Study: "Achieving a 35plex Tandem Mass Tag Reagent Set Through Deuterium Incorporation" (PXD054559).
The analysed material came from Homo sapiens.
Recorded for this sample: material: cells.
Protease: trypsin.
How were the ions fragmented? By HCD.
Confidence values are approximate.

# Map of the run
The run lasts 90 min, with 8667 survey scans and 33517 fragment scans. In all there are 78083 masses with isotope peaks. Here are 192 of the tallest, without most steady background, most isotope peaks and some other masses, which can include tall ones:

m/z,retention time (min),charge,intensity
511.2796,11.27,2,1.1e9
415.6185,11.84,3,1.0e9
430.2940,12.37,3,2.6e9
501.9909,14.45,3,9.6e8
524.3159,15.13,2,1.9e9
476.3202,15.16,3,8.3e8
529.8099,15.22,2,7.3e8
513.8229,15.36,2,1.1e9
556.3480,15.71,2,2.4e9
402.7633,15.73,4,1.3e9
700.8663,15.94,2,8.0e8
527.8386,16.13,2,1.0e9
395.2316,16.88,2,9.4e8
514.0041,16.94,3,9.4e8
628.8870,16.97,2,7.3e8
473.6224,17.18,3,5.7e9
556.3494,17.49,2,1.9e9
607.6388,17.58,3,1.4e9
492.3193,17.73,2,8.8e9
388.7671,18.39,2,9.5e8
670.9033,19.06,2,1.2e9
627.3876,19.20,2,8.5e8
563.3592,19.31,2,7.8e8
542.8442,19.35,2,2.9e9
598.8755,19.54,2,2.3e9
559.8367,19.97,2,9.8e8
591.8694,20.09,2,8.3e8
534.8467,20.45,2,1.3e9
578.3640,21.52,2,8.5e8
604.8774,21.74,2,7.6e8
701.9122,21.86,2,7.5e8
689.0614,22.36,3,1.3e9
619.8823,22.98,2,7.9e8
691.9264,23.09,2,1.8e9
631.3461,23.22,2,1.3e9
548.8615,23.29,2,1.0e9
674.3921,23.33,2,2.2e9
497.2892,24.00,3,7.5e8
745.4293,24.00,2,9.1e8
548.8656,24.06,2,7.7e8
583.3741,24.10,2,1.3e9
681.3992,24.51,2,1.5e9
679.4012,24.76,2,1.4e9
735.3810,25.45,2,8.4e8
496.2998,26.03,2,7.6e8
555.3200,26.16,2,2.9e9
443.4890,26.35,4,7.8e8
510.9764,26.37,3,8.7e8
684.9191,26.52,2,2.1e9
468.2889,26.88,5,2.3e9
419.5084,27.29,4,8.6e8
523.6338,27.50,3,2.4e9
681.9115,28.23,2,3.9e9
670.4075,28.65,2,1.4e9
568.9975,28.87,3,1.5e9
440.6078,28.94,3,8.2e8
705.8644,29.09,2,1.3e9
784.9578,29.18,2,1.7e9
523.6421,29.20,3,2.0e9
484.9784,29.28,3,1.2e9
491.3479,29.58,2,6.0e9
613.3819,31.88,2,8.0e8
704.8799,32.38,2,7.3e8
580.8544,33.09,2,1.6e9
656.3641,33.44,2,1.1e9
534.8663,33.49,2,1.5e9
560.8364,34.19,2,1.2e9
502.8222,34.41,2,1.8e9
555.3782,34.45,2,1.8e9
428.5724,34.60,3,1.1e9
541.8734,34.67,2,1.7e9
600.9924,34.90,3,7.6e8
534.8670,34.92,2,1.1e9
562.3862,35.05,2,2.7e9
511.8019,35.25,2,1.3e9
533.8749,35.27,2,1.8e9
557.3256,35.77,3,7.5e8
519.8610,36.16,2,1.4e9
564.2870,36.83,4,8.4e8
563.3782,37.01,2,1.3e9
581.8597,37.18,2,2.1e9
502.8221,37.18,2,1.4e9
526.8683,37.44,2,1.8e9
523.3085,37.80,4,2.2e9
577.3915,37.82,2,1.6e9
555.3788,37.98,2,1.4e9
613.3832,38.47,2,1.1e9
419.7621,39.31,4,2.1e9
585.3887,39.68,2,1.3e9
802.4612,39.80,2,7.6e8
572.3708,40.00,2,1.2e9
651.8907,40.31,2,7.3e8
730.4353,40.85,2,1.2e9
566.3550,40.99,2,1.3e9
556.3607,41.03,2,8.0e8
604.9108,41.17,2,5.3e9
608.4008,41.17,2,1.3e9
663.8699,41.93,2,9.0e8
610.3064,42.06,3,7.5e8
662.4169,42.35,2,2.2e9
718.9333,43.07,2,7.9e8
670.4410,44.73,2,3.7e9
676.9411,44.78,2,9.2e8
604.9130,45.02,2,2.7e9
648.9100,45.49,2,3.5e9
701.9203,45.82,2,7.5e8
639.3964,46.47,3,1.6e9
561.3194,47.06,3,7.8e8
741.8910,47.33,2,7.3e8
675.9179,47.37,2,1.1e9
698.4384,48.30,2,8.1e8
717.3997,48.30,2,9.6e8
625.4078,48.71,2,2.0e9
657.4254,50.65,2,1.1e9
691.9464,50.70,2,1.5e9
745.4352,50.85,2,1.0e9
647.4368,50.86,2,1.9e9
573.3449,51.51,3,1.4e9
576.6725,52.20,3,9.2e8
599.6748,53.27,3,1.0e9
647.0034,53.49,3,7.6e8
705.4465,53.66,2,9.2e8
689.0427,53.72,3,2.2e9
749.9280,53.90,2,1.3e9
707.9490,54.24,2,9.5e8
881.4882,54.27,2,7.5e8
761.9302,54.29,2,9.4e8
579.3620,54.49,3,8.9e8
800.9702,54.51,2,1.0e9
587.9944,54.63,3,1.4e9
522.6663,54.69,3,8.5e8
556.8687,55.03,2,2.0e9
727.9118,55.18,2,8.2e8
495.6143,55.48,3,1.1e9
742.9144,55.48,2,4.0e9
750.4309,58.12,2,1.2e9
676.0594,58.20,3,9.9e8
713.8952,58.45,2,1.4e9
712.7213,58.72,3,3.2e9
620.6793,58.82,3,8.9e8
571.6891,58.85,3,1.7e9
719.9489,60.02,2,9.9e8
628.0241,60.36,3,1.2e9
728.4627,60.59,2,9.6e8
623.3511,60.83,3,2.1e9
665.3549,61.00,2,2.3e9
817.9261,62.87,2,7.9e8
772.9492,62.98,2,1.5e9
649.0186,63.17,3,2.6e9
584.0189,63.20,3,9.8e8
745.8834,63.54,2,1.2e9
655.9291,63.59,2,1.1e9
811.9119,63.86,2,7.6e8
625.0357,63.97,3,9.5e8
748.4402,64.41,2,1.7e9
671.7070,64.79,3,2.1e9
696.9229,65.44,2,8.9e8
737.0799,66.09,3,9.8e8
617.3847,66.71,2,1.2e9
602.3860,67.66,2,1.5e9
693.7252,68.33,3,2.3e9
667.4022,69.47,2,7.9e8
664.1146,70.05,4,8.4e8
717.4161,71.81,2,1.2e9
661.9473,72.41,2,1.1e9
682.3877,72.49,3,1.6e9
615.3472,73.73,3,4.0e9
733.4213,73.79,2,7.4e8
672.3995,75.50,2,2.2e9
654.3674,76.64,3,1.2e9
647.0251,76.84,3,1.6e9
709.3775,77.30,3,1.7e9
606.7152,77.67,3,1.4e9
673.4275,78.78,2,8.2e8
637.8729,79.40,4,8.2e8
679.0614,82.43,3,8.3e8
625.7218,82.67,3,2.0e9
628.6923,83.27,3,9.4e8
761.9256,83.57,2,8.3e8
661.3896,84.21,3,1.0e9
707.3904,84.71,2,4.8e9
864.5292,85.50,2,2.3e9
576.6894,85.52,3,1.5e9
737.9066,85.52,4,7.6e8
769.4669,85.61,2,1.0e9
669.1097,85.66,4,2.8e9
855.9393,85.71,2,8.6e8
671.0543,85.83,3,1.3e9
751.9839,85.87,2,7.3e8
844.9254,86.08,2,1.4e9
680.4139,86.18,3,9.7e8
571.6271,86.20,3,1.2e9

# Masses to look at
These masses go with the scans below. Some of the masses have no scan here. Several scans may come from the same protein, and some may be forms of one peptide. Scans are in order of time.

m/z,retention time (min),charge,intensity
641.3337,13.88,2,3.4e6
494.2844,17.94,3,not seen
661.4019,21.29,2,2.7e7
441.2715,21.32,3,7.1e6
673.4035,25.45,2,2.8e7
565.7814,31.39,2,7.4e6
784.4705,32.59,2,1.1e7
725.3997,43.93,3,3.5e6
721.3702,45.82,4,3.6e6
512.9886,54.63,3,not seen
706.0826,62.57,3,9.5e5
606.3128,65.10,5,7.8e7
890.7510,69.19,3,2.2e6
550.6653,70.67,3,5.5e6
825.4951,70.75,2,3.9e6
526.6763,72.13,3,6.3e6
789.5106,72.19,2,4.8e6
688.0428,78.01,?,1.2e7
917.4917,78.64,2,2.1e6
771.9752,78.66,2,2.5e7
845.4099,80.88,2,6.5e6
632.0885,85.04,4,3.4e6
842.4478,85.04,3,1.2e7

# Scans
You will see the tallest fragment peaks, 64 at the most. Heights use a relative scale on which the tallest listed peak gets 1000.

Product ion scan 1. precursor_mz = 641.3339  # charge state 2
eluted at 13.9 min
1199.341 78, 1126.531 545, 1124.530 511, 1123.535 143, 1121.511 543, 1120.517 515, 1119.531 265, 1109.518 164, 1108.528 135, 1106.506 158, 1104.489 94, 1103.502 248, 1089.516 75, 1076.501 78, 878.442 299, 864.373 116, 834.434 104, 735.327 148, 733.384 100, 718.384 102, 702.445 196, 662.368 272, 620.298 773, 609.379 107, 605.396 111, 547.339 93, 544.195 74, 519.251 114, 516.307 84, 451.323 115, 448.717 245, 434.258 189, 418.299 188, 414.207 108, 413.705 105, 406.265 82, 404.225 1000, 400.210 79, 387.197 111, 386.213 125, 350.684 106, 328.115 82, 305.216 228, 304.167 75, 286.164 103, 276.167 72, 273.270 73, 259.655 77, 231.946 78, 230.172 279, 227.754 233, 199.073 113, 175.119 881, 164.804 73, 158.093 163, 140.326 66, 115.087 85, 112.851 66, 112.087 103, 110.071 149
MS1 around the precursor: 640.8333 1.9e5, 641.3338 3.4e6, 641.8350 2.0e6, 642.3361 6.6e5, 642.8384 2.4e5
Putative peptide: [+304.2071]-LEDTDQTR
Assignment confidence: near certain
Next best: none
Protein: Nondiscriminating glutamyl-tRNA synthetase EARS2, mitochondrial (EARS2, Q5JPH6)
Fragment ions: R-NH3 immonium 112.087, y(1)-NH3 158.093, y(1) 175.119, y(2) 276.167, cleaved tag 305.216, y(3)-H2O 386.213, y(3)-NH3 387.197, y(3) 404.225, b(1) 418.299, y(4) 519.251, b(2) 547.339, y(5) 620.298, b(3) 662.368, y(6) 735.327, y(7) 864.373, b(5) 878.442

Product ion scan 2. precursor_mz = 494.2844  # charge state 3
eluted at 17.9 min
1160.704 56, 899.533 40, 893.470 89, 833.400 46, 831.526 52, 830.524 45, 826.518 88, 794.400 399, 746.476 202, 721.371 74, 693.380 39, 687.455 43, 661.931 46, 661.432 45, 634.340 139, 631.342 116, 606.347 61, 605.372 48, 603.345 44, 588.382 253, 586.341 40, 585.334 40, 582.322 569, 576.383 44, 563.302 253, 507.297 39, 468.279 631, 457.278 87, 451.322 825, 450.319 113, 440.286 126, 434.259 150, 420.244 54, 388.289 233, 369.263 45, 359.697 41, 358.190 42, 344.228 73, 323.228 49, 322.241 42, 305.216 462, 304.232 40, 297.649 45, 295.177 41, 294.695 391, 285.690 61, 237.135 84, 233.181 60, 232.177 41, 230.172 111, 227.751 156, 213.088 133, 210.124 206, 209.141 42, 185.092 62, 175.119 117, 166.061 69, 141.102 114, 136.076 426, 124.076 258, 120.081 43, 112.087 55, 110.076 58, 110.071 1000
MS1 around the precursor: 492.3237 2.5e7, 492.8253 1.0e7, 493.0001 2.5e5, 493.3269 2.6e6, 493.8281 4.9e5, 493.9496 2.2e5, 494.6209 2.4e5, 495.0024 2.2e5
Putative peptide: [+304.2071]-YNPDVHK[+304.2071]
Assignment confidence: near certain
Next best: none
Protein: Zinc finger protein 217 (ZNF217, O75362)
Fragment ions: H immonium 110.071, Y immonium 136.076, PD-CO internal 185.092, VH-CO internal 209.141, PD internal 213.088, VH internal 237.135, y(2)²⁺ 294.695, cleaved tag 305.216, y(3)²⁺ 344.228, a(1) 440.286, y(1) 451.322, b(1) 468.279, y(6)²⁺ 507.297, b(2) 582.322, y(2) 588.382, y(3) 687.455, b(4) 794.400, b(5) 893.470, y(5) 899.533

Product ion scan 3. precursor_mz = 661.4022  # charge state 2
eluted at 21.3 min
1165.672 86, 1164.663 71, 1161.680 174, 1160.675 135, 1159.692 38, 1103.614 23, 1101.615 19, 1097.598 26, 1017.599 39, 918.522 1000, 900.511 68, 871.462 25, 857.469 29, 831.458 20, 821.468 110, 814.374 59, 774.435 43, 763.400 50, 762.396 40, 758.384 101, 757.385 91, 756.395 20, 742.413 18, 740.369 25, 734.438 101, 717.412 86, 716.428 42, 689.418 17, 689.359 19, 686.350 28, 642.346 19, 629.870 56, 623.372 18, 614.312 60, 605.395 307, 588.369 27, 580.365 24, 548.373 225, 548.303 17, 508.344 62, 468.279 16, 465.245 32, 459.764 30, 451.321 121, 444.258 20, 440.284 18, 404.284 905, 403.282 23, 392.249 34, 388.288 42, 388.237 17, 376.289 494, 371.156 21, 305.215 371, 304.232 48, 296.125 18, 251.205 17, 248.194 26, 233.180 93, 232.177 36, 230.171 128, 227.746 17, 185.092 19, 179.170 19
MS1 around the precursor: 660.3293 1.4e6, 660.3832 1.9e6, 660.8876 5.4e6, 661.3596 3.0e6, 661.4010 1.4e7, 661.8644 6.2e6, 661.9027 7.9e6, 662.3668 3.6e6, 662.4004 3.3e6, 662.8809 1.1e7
Putative peptide: [+304.2071]-VPSEGPK[+304.2071]
Assignment confidence: near certain
Next best: none
Protein: BAG family molecular chaperone regulator 3 (BAG3, O95817)
Fragment ions: PS internal 185.092, cleaved tag 305.215, PSEG internal 371.156, a(1) 376.289, b(1) 404.284, y(1) 451.321, y(6)²⁺ 459.764, y(2) 548.373, b(3) 588.369, y(3) 605.395, a(4) 689.418, y(4)-H2O 716.428, b(4) 717.412, y(4) 734.438, b(5) 774.435, y(5) 821.468, y(6)-H2O 900.511, y(6) 918.522

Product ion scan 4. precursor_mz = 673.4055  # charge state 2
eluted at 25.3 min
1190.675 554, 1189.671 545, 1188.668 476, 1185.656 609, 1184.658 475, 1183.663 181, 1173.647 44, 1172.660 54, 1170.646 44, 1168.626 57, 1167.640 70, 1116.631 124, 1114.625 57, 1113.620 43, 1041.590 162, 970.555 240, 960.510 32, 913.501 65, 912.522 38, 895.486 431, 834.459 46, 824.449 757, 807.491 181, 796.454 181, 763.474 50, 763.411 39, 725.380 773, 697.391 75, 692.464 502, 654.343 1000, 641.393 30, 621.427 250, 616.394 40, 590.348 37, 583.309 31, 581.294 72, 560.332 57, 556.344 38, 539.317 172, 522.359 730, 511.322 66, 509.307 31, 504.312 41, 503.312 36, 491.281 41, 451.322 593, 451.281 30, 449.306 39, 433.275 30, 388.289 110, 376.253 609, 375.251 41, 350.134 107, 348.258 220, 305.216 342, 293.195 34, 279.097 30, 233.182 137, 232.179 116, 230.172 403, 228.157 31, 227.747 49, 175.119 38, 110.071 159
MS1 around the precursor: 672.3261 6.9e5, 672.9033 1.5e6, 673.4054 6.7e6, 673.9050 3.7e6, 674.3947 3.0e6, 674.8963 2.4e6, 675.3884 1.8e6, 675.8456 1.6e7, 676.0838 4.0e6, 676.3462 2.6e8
Putative peptide: [+304.2071]-AYDAVAK[+304.2071]
Assignment confidence: near certain
Next best: none
Protein: Zinc finger CCCH domain-containing protein 7A (ZC3H7A, Q8IWR0)
Fragment ions: YD internal 279.097, cleaved tag 305.216, a(1) 348.258, YDA internal 350.134, b(1) 376.253, y(1) 451.322, a(2) 511.322, y(2) 522.359, b(2) 539.317, y(3) 621.427, b(3) 654.343, y(4) 692.464, b(4) 725.380, a(5) 796.454, y(5) 807.491, b(5) 824.449, b(6) 895.486, y(6) 970.555

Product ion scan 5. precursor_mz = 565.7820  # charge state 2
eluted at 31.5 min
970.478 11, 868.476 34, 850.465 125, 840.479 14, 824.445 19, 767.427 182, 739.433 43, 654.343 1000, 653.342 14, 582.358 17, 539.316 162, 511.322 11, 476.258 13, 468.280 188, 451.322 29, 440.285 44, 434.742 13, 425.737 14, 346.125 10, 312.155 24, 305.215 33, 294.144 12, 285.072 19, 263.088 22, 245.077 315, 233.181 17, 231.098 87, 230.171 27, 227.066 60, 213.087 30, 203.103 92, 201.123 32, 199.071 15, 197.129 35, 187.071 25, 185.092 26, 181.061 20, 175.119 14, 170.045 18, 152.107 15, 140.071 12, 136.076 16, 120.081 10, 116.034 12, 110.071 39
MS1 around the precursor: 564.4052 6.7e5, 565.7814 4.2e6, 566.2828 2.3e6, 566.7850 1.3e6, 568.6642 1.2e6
Putative peptide: [+304.2071]-YADLTED
Assignment confidence: very likely
Next best: none
Protein: Phosphoglycerate mutase 1 (PGAM1, P18669) (or a close relative)
Fragment ions: y(1)-H2O 116.034, Y immonium 136.076, AD internal 187.071, TE-CO internal 203.103, TE-H2O internal 213.087, TE internal 231.098, y(2)-H2O 245.077, y(2) 263.088, cleaved tag 305.215, y(3)-H2O 346.125, a(1) 440.285, b(1) 468.280, a(2) 511.322, b(2) 539.316, b(3) 654.343, a(4) 739.433, b(4) 767.427, a(5) 840.479, b(5)-H2O 850.465, b(5) 868.476

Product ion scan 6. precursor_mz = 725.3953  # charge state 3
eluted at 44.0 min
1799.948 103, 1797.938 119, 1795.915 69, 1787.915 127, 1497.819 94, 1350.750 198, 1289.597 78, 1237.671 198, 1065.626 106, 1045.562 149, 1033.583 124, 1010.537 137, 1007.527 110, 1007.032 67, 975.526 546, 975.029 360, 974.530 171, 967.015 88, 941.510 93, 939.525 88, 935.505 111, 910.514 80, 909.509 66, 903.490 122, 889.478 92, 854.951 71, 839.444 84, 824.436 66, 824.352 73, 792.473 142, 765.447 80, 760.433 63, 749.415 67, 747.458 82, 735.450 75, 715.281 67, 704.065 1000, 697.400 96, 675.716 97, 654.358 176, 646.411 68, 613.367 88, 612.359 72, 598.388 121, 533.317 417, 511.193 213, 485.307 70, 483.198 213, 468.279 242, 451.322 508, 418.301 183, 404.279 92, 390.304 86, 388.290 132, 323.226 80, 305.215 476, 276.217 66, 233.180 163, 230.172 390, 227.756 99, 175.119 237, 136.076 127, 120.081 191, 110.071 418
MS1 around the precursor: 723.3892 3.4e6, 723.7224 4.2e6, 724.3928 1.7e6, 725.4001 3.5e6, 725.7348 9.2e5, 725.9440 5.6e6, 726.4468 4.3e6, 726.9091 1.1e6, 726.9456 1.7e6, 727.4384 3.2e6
Putative peptide: [+304.2071]-PM[+15.9949]QFLGDEETVRK[+304.2071]
Assignment confidence: near certain
Next best: none
Protein: Phosphoglycerate mutase 1 (PGAM1, P18669) (or a close relative)
Fragment ions: F immonium 120.081, cleaved tag 305.215, y(4)²⁺ 404.279, y(1) 451.322, b(2)-CH4SO 485.307, y(6)²⁺ 533.317, b(3)-CH4SO 613.367, prec-CH4SO³⁺ 704.065, y(10)²⁺ 749.415, b(4)-CH4SO 760.433, b(4) 824.436, b(7)-CH4SO 1045.562, y(6) 1065.626, y(8) 1237.671, y(9) 1350.750, y(10) 1497.819

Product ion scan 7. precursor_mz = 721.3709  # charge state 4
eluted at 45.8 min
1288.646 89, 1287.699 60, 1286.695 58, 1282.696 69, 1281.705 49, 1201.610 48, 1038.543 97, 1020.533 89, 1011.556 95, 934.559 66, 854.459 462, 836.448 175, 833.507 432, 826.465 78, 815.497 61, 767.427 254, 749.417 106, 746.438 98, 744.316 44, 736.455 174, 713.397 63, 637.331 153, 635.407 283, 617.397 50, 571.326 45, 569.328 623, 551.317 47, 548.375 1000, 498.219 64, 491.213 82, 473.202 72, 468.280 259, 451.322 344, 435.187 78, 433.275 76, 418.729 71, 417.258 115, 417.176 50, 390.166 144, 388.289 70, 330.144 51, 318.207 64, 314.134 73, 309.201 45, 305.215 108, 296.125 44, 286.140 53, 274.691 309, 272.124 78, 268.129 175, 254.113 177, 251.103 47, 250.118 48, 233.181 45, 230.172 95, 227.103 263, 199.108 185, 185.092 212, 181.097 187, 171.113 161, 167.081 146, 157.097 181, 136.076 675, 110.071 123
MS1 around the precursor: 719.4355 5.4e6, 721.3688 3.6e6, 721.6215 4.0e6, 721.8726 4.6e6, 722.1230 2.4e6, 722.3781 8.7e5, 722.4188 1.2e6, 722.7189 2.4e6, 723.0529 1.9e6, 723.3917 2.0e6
Putative peptide: [+304.2071]-YTPTSPSYSPSSPEYTPTSPK[+304.2071]
Assignment confidence: near certain
Next best: none
Protein: DNA-directed RNA polymerase II subunit RPB1 (POLR2A, P24928)
Fragment ions: Y immonium 136.076, SP-CO internal 157.097, SP-H2O internal 167.081, TP-CO internal 171.113, TP-H2O internal 181.097, SP internal 185.092, TP internal 199.108, PE internal 227.103, SY internal 251.103, SPS-H2O internal 254.113, PTS-H2O internal 268.129, SPS internal 272.124, y(2)²⁺ 274.691, PTS internal 286.140, SPE-H2O internal 296.125, cleaved tag 305.215, y(3)-H2O²⁺ 309.201, SPE internal 314.134, y(3)²⁺ 318.207, PEY internal 390.166, y(5)²⁺ 417.258, SPSY internal 435.187, y(1) 451.322, b(1) 468.280, PEYT internal 491.213, PSSPE internal 498.219, y(2) 548.375, b(2)-H2O 551.317, b(2) 569.328, y(3)-H2O 617.397, y(3) 635.407, y(4) 736.455, b(4)-H2O 749.417, b(4) 767.427, y(5)-H2O 815.497, a(5) 826.465, y(5) 833.507, b(5)-H2O 836.448, b(5) 854.459, y(6) 934.559, b(7)-H2O 1020.533, b(7) 1038.543, b(8) 1201.610, b(9) 1288.646

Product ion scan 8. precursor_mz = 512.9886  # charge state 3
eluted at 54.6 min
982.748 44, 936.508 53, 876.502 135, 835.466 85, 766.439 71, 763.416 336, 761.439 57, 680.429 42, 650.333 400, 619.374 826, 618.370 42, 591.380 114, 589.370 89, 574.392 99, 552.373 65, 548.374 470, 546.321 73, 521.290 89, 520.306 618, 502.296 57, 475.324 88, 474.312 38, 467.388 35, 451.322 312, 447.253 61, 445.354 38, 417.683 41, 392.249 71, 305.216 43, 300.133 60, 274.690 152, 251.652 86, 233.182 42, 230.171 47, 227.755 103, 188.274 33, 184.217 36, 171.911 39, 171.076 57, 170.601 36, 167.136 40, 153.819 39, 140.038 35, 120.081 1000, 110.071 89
Putative peptide: [+304.2071]-SEEILIPK[+304.2071]
Assignment confidence: near certain
Next best: none
Protein: Zinc finger CCCH domain-containing protein 7A (ZC3H7A, Q8IWR0)
Fragment ions: y(2)²⁺ 274.690, cleaved tag 305.216, b(1) 392.249, y(1) 451.322, b(2) 521.290, y(2) 548.374, b(3) 650.333, b(4) 763.416, b(5) 876.502

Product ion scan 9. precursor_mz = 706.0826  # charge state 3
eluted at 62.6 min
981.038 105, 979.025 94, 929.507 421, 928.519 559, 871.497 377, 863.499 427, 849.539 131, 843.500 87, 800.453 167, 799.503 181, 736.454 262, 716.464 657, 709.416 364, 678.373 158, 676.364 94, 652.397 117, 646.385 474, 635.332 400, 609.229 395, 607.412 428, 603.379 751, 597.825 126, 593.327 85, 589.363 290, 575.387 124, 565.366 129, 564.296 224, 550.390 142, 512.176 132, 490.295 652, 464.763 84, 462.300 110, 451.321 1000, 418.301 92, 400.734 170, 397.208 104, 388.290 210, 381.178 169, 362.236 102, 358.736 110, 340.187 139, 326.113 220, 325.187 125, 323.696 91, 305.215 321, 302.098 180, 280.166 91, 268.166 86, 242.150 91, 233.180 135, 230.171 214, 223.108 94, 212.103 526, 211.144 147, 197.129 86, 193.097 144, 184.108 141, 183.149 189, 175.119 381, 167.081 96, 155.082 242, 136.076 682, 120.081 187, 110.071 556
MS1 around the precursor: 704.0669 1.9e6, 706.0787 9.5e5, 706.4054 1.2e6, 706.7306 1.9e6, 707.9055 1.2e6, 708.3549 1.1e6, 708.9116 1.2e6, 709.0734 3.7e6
Putative peptide: [+304.2071]-GQVGPGAGPLELEGVK[+304.2071]
Assignment confidence: near certain
Next best: none
Protein: Vasorin (VASN, Q6EMK4)
Fragment ions: GPG internal 212.103, GPL internal 268.166, cleaved tag 305.215, PLE internal 340.187, b(1) 362.236, GPLE internal 397.208, y(1) 451.321, a(2) 462.300, b(2) 490.295, y(2) 550.390, b(3) 589.363, y(3) 607.412, b(4) 646.385, y(4) 736.454, b(6) 800.453, a(7) 843.500, y(5) 849.539, b(7) 871.497, b(8) 928.519
Probable second peptide in the scan: [+304.2071]-GQILM[+15.9949]PNIGYGSNK[+304.2071]/3 at m/z 706.06, with y(2) 565.366, b(3) 603.379, y(3) 652.397, y(4) 709.416, b(4) 716.464, b(5) 863.499, y(6) 929.507

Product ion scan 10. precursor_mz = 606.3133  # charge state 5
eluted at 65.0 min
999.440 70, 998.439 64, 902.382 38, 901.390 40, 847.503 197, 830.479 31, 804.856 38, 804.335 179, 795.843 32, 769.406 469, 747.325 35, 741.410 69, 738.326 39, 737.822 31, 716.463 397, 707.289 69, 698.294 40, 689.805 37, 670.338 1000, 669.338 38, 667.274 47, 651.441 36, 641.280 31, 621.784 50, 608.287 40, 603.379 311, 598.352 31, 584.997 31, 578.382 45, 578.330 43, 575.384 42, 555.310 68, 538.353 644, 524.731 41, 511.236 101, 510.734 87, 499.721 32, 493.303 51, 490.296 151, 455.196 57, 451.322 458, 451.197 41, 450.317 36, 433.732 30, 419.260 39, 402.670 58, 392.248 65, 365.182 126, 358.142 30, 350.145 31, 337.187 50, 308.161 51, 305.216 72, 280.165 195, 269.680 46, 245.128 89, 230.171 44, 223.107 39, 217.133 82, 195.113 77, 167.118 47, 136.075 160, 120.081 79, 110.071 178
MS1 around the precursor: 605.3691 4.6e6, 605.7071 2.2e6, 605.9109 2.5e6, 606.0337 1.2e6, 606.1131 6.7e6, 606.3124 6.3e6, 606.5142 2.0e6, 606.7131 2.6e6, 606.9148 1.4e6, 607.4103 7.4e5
Putative peptide: [+304.2071]-SYDVPPPPMEPDHPFYSNISK[+304.2071] as its M+2 isotope
Assignment confidence: very likely
Next best: none
Protein: Phosphoglycerate mutase 1 (PGAM1, P18669) (or a close relative)
Fragment ions: H immonium 110.071, F immonium 120.081, Y immonium 136.075, PP-CO internal 167.118, PP internal 195.113, PF-CO internal 217.133, PF internal 245.128, y(2)²⁺ 269.680, cleaved tag 305.216, PDH internal 350.145, PME internal 358.142, b(1) 392.248, y(1) 451.322, PPME internal 455.196, y(2) 538.353, b(2) 555.310, y(3) 651.441, PPMEPD internal 667.274, b(3) 670.338, a(4) 741.410, b(4) 769.406

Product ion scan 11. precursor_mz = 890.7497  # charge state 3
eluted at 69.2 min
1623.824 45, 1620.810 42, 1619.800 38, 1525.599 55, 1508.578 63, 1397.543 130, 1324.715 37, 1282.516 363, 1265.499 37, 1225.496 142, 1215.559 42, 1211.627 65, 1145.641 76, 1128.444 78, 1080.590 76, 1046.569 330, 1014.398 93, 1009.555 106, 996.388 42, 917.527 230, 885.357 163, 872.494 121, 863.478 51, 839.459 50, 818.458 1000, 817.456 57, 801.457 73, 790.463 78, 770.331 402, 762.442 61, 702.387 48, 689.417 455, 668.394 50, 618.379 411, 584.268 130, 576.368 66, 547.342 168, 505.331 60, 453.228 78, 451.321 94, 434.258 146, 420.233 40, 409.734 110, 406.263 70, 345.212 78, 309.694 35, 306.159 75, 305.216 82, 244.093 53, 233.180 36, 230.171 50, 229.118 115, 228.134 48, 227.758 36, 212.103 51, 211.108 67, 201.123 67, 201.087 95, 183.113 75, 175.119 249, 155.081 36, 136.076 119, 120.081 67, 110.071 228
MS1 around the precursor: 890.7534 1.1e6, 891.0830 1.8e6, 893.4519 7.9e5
Putative peptide: [+304.2071]-ELAAEVEVQDGPNEDGEMFMR
Assignment confidence: near certain
Next best: none
Protein: Cytochrome c1, heme protein, mitochondrial (CYC1, P08574)
Fragment ions: F immonium 120.081, GP internal 155.081, y(1) 175.119, AE internal 201.087, EV-CO internal 201.123, EV-H2O internal 211.108, PN internal 212.103, VQ internal 228.134, EV internal 229.118, QD internal 244.093, cleaved tag 305.216, y(2) 306.159, a(1) 406.263, b(1) 434.258, y(3) 453.228, b(2) 547.342, y(4) 584.268, b(3) 618.379, b(4) 689.417, y(6) 770.331, a(5) 790.463, b(5) 818.458, y(7) 885.357, b(6) 917.527, y(8)-H2O 996.388, y(8) 1014.398, b(7) 1046.569, y(9) 1128.444, b(8) 1145.641, y(10) 1225.496, y(11)-NH3 1265.499, y(11) 1282.516, y(12) 1397.543, y(13)-NH3 1508.578, y(13) 1525.599

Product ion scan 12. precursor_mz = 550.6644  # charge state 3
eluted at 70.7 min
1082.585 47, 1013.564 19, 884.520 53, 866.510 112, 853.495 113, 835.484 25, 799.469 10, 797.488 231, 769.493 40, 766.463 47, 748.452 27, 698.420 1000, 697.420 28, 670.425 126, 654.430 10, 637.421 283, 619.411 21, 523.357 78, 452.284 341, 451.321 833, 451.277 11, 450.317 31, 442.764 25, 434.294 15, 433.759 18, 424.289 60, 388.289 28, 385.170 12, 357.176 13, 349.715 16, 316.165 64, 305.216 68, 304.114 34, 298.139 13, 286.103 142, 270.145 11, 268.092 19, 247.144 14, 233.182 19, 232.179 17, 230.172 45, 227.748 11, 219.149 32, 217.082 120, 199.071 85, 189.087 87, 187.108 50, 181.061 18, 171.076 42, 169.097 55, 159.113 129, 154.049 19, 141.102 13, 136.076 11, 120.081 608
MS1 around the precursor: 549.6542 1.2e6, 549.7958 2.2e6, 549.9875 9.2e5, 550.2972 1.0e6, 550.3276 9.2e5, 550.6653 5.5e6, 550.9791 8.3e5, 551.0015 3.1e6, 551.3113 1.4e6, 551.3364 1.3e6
Putative peptide: [+304.2071]-FVFVSESVK[+304.2071]
Assignment confidence: near certain
Next best: none
Protein: RANBP2-like and GRIP domain-containing protein 5/6 (RGPD5, Q99666) (or a close relative)
Fragment ions: F immonium 120.081, VS-CO internal 159.113, VS-H2O internal 169.097, VS internal 187.108, SE-CO internal 189.087, SE-H2O internal 199.071, SE internal 217.082, VF-CO internal 219.149, VF internal 247.144, SES-H2O internal 286.103, SES internal 304.114, cleaved tag 305.216, a(1) 424.289, y(1)-NH3 434.294, y(1) 451.321, b(1) 452.284, a(2) 523.357, y(3)-H2O 619.411, y(3) 637.421, a(3) 670.425, b(3) 698.420, y(4)-H2O 748.452, y(4) 766.463, a(4) 769.493, b(4) 797.488, y(5)-H2O 835.484, y(5) 853.495, b(5)-H2O 866.510, b(5) 884.520, b(6) 1013.564, b(7)-H2O 1082.585

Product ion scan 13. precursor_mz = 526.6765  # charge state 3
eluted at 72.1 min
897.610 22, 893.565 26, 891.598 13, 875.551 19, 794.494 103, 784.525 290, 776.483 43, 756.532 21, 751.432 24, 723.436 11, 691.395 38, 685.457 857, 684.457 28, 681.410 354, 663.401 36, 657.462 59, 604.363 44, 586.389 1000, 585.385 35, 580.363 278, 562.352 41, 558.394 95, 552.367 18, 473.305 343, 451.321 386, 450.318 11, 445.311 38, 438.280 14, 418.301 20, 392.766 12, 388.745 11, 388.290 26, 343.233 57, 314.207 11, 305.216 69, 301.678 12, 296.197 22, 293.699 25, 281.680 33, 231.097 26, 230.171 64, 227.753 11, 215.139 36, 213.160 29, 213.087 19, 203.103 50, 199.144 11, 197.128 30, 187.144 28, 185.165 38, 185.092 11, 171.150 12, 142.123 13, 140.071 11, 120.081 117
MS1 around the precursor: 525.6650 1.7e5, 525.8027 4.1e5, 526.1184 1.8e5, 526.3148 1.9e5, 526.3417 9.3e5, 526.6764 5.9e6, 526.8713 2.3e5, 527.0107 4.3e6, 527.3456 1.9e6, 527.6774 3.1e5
Putative peptide: [+304.2071]-PALVVLTEK[+304.2071]
Assignment confidence: near certain
Next best: none
Protein: Beta-1-syntrophin (SNTB1, Q13884)
Fragment ions: VV-CO internal 171.150, LV-CO internal 185.165, LT-CO internal 187.144, LT-H2O internal 197.128, VV internal 199.144, TE-CO internal 203.103, TE-H2O internal 213.087, LV internal 213.160, LT internal 215.139, TE internal 231.097, y(2)-H2O²⁺ 281.680, VLT-H2O internal 296.197, cleaved tag 305.216, VLT internal 314.207, y(4)-H2O²⁺ 388.745, y(5)-H2O²⁺ 438.280, a(2) 445.311, y(1) 451.321, b(2) 473.305, a(3) 558.394, y(2)-H2O 562.352, y(2) 580.363, b(3) 586.389, a(4) 657.462, y(3)-H2O 663.401, y(3) 681.410, b(4) 685.457, a(5) 756.532, y(4)-H2O 776.483, b(5) 784.525, y(4) 794.494, y(5)-H2O 875.551, y(5) 893.565, b(6) 897.610

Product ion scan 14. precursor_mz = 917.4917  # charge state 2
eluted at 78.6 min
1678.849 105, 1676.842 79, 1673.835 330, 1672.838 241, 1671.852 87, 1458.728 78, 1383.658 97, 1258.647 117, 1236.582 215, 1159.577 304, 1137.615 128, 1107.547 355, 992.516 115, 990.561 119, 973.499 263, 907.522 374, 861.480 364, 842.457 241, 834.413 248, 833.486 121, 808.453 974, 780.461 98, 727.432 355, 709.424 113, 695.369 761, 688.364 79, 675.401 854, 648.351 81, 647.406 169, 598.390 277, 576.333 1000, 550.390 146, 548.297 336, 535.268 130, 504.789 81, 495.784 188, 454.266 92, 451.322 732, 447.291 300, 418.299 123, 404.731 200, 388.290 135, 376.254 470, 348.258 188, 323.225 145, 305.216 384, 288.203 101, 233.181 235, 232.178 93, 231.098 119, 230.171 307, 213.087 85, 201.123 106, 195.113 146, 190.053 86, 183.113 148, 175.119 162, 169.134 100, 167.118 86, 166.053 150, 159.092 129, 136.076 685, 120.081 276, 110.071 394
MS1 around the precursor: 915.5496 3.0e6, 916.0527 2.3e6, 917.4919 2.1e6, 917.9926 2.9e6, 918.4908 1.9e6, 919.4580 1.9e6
Putative peptide: [+304.2071]-AAEVWMDEFK[+304.2071]
Assignment confidence: near certain
Next best: none
Protein: Polypeptide N-acetylgalactosaminyltransferase 12 (GALNT12, Q8IXK2)
Fragment ions: F immonium 120.081, W immonium 159.092, cleaved tag 305.216, a(1) 348.258, b(1) 376.254, b(2) 447.291, y(1) 451.322, b(3) 576.333, y(2) 598.390, a(4) 647.406, b(4) 675.401, y(3)-H2O 709.424, y(3) 727.432, a(5) 833.486, y(4) 842.457, b(5) 861.480, y(5) 973.499, b(6) 992.516, b(7) 1107.547, y(6) 1159.577, b(8) 1236.582, y(7) 1258.647, b(9) 1383.658, y(9) 1458.728

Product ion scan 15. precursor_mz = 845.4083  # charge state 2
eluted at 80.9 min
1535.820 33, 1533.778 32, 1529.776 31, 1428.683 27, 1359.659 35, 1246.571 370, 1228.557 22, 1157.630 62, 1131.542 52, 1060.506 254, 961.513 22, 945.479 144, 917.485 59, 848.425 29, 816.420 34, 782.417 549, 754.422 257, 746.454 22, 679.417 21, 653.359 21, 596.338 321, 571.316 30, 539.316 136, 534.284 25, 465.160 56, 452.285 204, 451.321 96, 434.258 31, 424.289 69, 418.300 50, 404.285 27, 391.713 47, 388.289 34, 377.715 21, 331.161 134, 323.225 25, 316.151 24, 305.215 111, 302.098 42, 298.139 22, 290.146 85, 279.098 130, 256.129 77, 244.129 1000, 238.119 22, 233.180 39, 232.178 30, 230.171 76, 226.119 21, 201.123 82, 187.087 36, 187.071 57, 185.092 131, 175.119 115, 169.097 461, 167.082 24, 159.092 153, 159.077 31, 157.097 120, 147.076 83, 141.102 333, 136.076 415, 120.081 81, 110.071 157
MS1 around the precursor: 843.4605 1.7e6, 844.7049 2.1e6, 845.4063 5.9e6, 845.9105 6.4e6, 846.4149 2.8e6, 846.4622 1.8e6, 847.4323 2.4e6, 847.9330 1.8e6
Putative peptide: [+304.2071]-FSGWYDADLSPAG
Assignment confidence: near certain
Next best: none
Protein: Phosphoglycerate mutase 1 (PGAM1, P18669)
Fragment ions: F immonium 120.081, Y immonium 136.076, PA-CO internal 141.102, y(2) 147.076, SP-CO internal 157.097, DA-CO internal 159.077, W immonium 159.092, SP-H2O internal 167.082, PA internal 169.097, SP internal 185.092, DA internal 187.071, LS internal 201.123, y(3)-H2O 226.119, SPA-H2O internal 238.119, y(3) 244.129, SPA internal 256.129, YD internal 279.098, DLS-H2O internal 298.139, DAD internal 302.098, cleaved tag 305.215, DLS internal 316.151, y(4) 331.161, a(1) 424.289, b(1) 452.285, YDAD internal 465.160, b(2) 539.316, b(3) 596.338, a(4) 754.422, b(4) 782.417, a(5) 917.485, b(5) 945.479, b(6) 1060.506, b(7) 1131.542, b(8)-H2O 1228.557, b(8) 1246.571, b(9) 1359.659, b(10)-H2O 1428.683

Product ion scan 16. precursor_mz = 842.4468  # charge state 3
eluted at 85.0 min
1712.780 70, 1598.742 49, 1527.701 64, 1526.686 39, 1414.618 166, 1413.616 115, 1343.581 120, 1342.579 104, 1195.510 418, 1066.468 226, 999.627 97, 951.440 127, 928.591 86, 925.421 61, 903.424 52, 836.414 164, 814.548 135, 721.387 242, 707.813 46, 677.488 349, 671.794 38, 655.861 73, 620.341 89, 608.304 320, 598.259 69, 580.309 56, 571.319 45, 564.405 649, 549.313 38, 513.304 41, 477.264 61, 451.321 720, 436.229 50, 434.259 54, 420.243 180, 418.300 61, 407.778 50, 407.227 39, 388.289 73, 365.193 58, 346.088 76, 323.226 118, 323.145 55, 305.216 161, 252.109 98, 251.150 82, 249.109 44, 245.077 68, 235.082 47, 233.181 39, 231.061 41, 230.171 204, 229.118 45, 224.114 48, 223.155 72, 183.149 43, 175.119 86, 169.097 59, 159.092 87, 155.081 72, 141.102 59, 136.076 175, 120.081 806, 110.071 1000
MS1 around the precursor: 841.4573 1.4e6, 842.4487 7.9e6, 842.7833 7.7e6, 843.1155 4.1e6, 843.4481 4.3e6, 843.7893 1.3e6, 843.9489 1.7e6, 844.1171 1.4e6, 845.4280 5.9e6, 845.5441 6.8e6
Putative peptide: [+304.2071]-DGMLDDDEFALANHLIK[+304.2071]
Assignment confidence: near certain
Next best: none
Protein: EH domain-containing protein 3 (EHD3, Q9NZN3)
Fragment ions: H immonium 110.071, F immonium 120.081, HL-CO internal 223.155, NH-CO internal 224.114, LD internal 229.118, DD internal 231.061, DE internal 245.077, HL internal 251.150, NH internal 252.109, cleaved tag 305.216, ANH internal 323.145, DDD internal 346.088, NHL internal 365.193, y(4)²⁺ 407.778, b(1) 420.243, LANH internal 436.229, y(1) 451.321, b(2) 477.264, y(2) 564.405, a(3) 580.309, b(3) 608.304, y(3) 677.488, b(4) 721.387, y(4) 814.548, b(5) 836.414, y(5) 928.591, b(6) 951.440, y(6) 999.627, b(7) 1066.468, b(8) 1195.510, b(9) 1342.579, b(9) isotope 1343.581, b(10) 1413.616, b(10) isotope 1414.618

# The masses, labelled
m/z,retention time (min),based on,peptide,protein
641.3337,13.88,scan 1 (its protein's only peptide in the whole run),[+304.2071]-LEDTDQTR,EARS2 (rests on one peptide)
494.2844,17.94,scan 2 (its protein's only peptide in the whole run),[+304.2071]-YNPDVHK[+304.2071],ZNF217 (rests on one peptide)
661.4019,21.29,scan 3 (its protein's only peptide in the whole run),[+304.2071]-VPSEGPK[+304.2071],BAG3 (rests on one peptide)
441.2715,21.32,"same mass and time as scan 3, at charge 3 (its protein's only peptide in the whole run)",[+304.2071]-VPSEGPK[+304.2071],BAG3 (rests on one peptide)
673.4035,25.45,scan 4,[+304.2071]-AYDAVAK[+304.2071],ZC3H7A
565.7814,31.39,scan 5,[+304.2071]-YADLTED,PGAM1 (or a close relative)
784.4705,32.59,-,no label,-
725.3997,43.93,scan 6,[+304.2071]-PM[+15.9949]QFLGDEETVRK[+304.2071],PGAM1 (or a close relative)
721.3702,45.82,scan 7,[+304.2071]-YTPTSPSYSPSSPEYTPTSPK[+304.2071],POLR2A
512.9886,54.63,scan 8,[+304.2071]-SEEILIPK[+304.2071],ZC3H7A
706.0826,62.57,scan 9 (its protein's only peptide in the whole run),[+304.2071]-GQVGPGAGPLELEGVK[+304.2071],VASN (rests on one peptide)
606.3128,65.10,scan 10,[+304.2071]-SYDVPPPPMEPDHPFYSNISK[+304.2071] as its M+2 isotope,PGAM1 (or a close relative)
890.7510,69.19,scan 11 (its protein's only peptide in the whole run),[+304.2071]-ELAAEVEVQDGPNEDGEMFMR,CYC1 (rests on one peptide)
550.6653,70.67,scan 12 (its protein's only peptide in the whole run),[+304.2071]-FVFVSESVK[+304.2071],RGPD5 (or a close relative) (rests on one peptide)
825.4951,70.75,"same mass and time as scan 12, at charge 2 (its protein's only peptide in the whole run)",[+304.2071]-FVFVSESVK[+304.2071],RGPD5 (or a close relative) (rests on one peptide)
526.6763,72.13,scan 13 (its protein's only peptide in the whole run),[+304.2071]-PALVVLTEK[+304.2071],SNTB1 (rests on one peptide)
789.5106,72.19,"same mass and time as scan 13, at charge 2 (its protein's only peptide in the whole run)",[+304.2071]-PALVVLTEK[+304.2071],SNTB1 (rests on one peptide)
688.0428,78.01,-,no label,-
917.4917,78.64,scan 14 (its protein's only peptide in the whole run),[+304.2071]-AAEVWMDEFK[+304.2071],GALNT12 (rests on one peptide)
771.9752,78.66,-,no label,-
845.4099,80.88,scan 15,[+304.2071]-FSGWYDADLSPAG,PGAM1
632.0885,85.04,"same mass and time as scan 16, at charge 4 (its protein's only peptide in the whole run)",[+304.2071]-DGMLDDDEFALANHLIK[+304.2071],EHD3 (rests on one peptide)
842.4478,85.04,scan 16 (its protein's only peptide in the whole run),[+304.2071]-DGMLDDDEFALANHLIK[+304.2071],EHD3 (rests on one peptide)

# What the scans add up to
- Scans 4 and 8: 2 peptides of Zinc finger CCCH domain-containing protein 7A (ZC3H7A, Q8IWR0). These scans cover residues 78-85 and 142-148 of its 971 residues.
- Scans 5, 6, 10 and 15: 4 peptides of Phosphoglycerate mutase 1 (PGAM1, P18669). These scans cover residues 22-34, 118-138, 142-148 and 229-241 of its 254 residues. 3 of the peptides could also come from a close relative.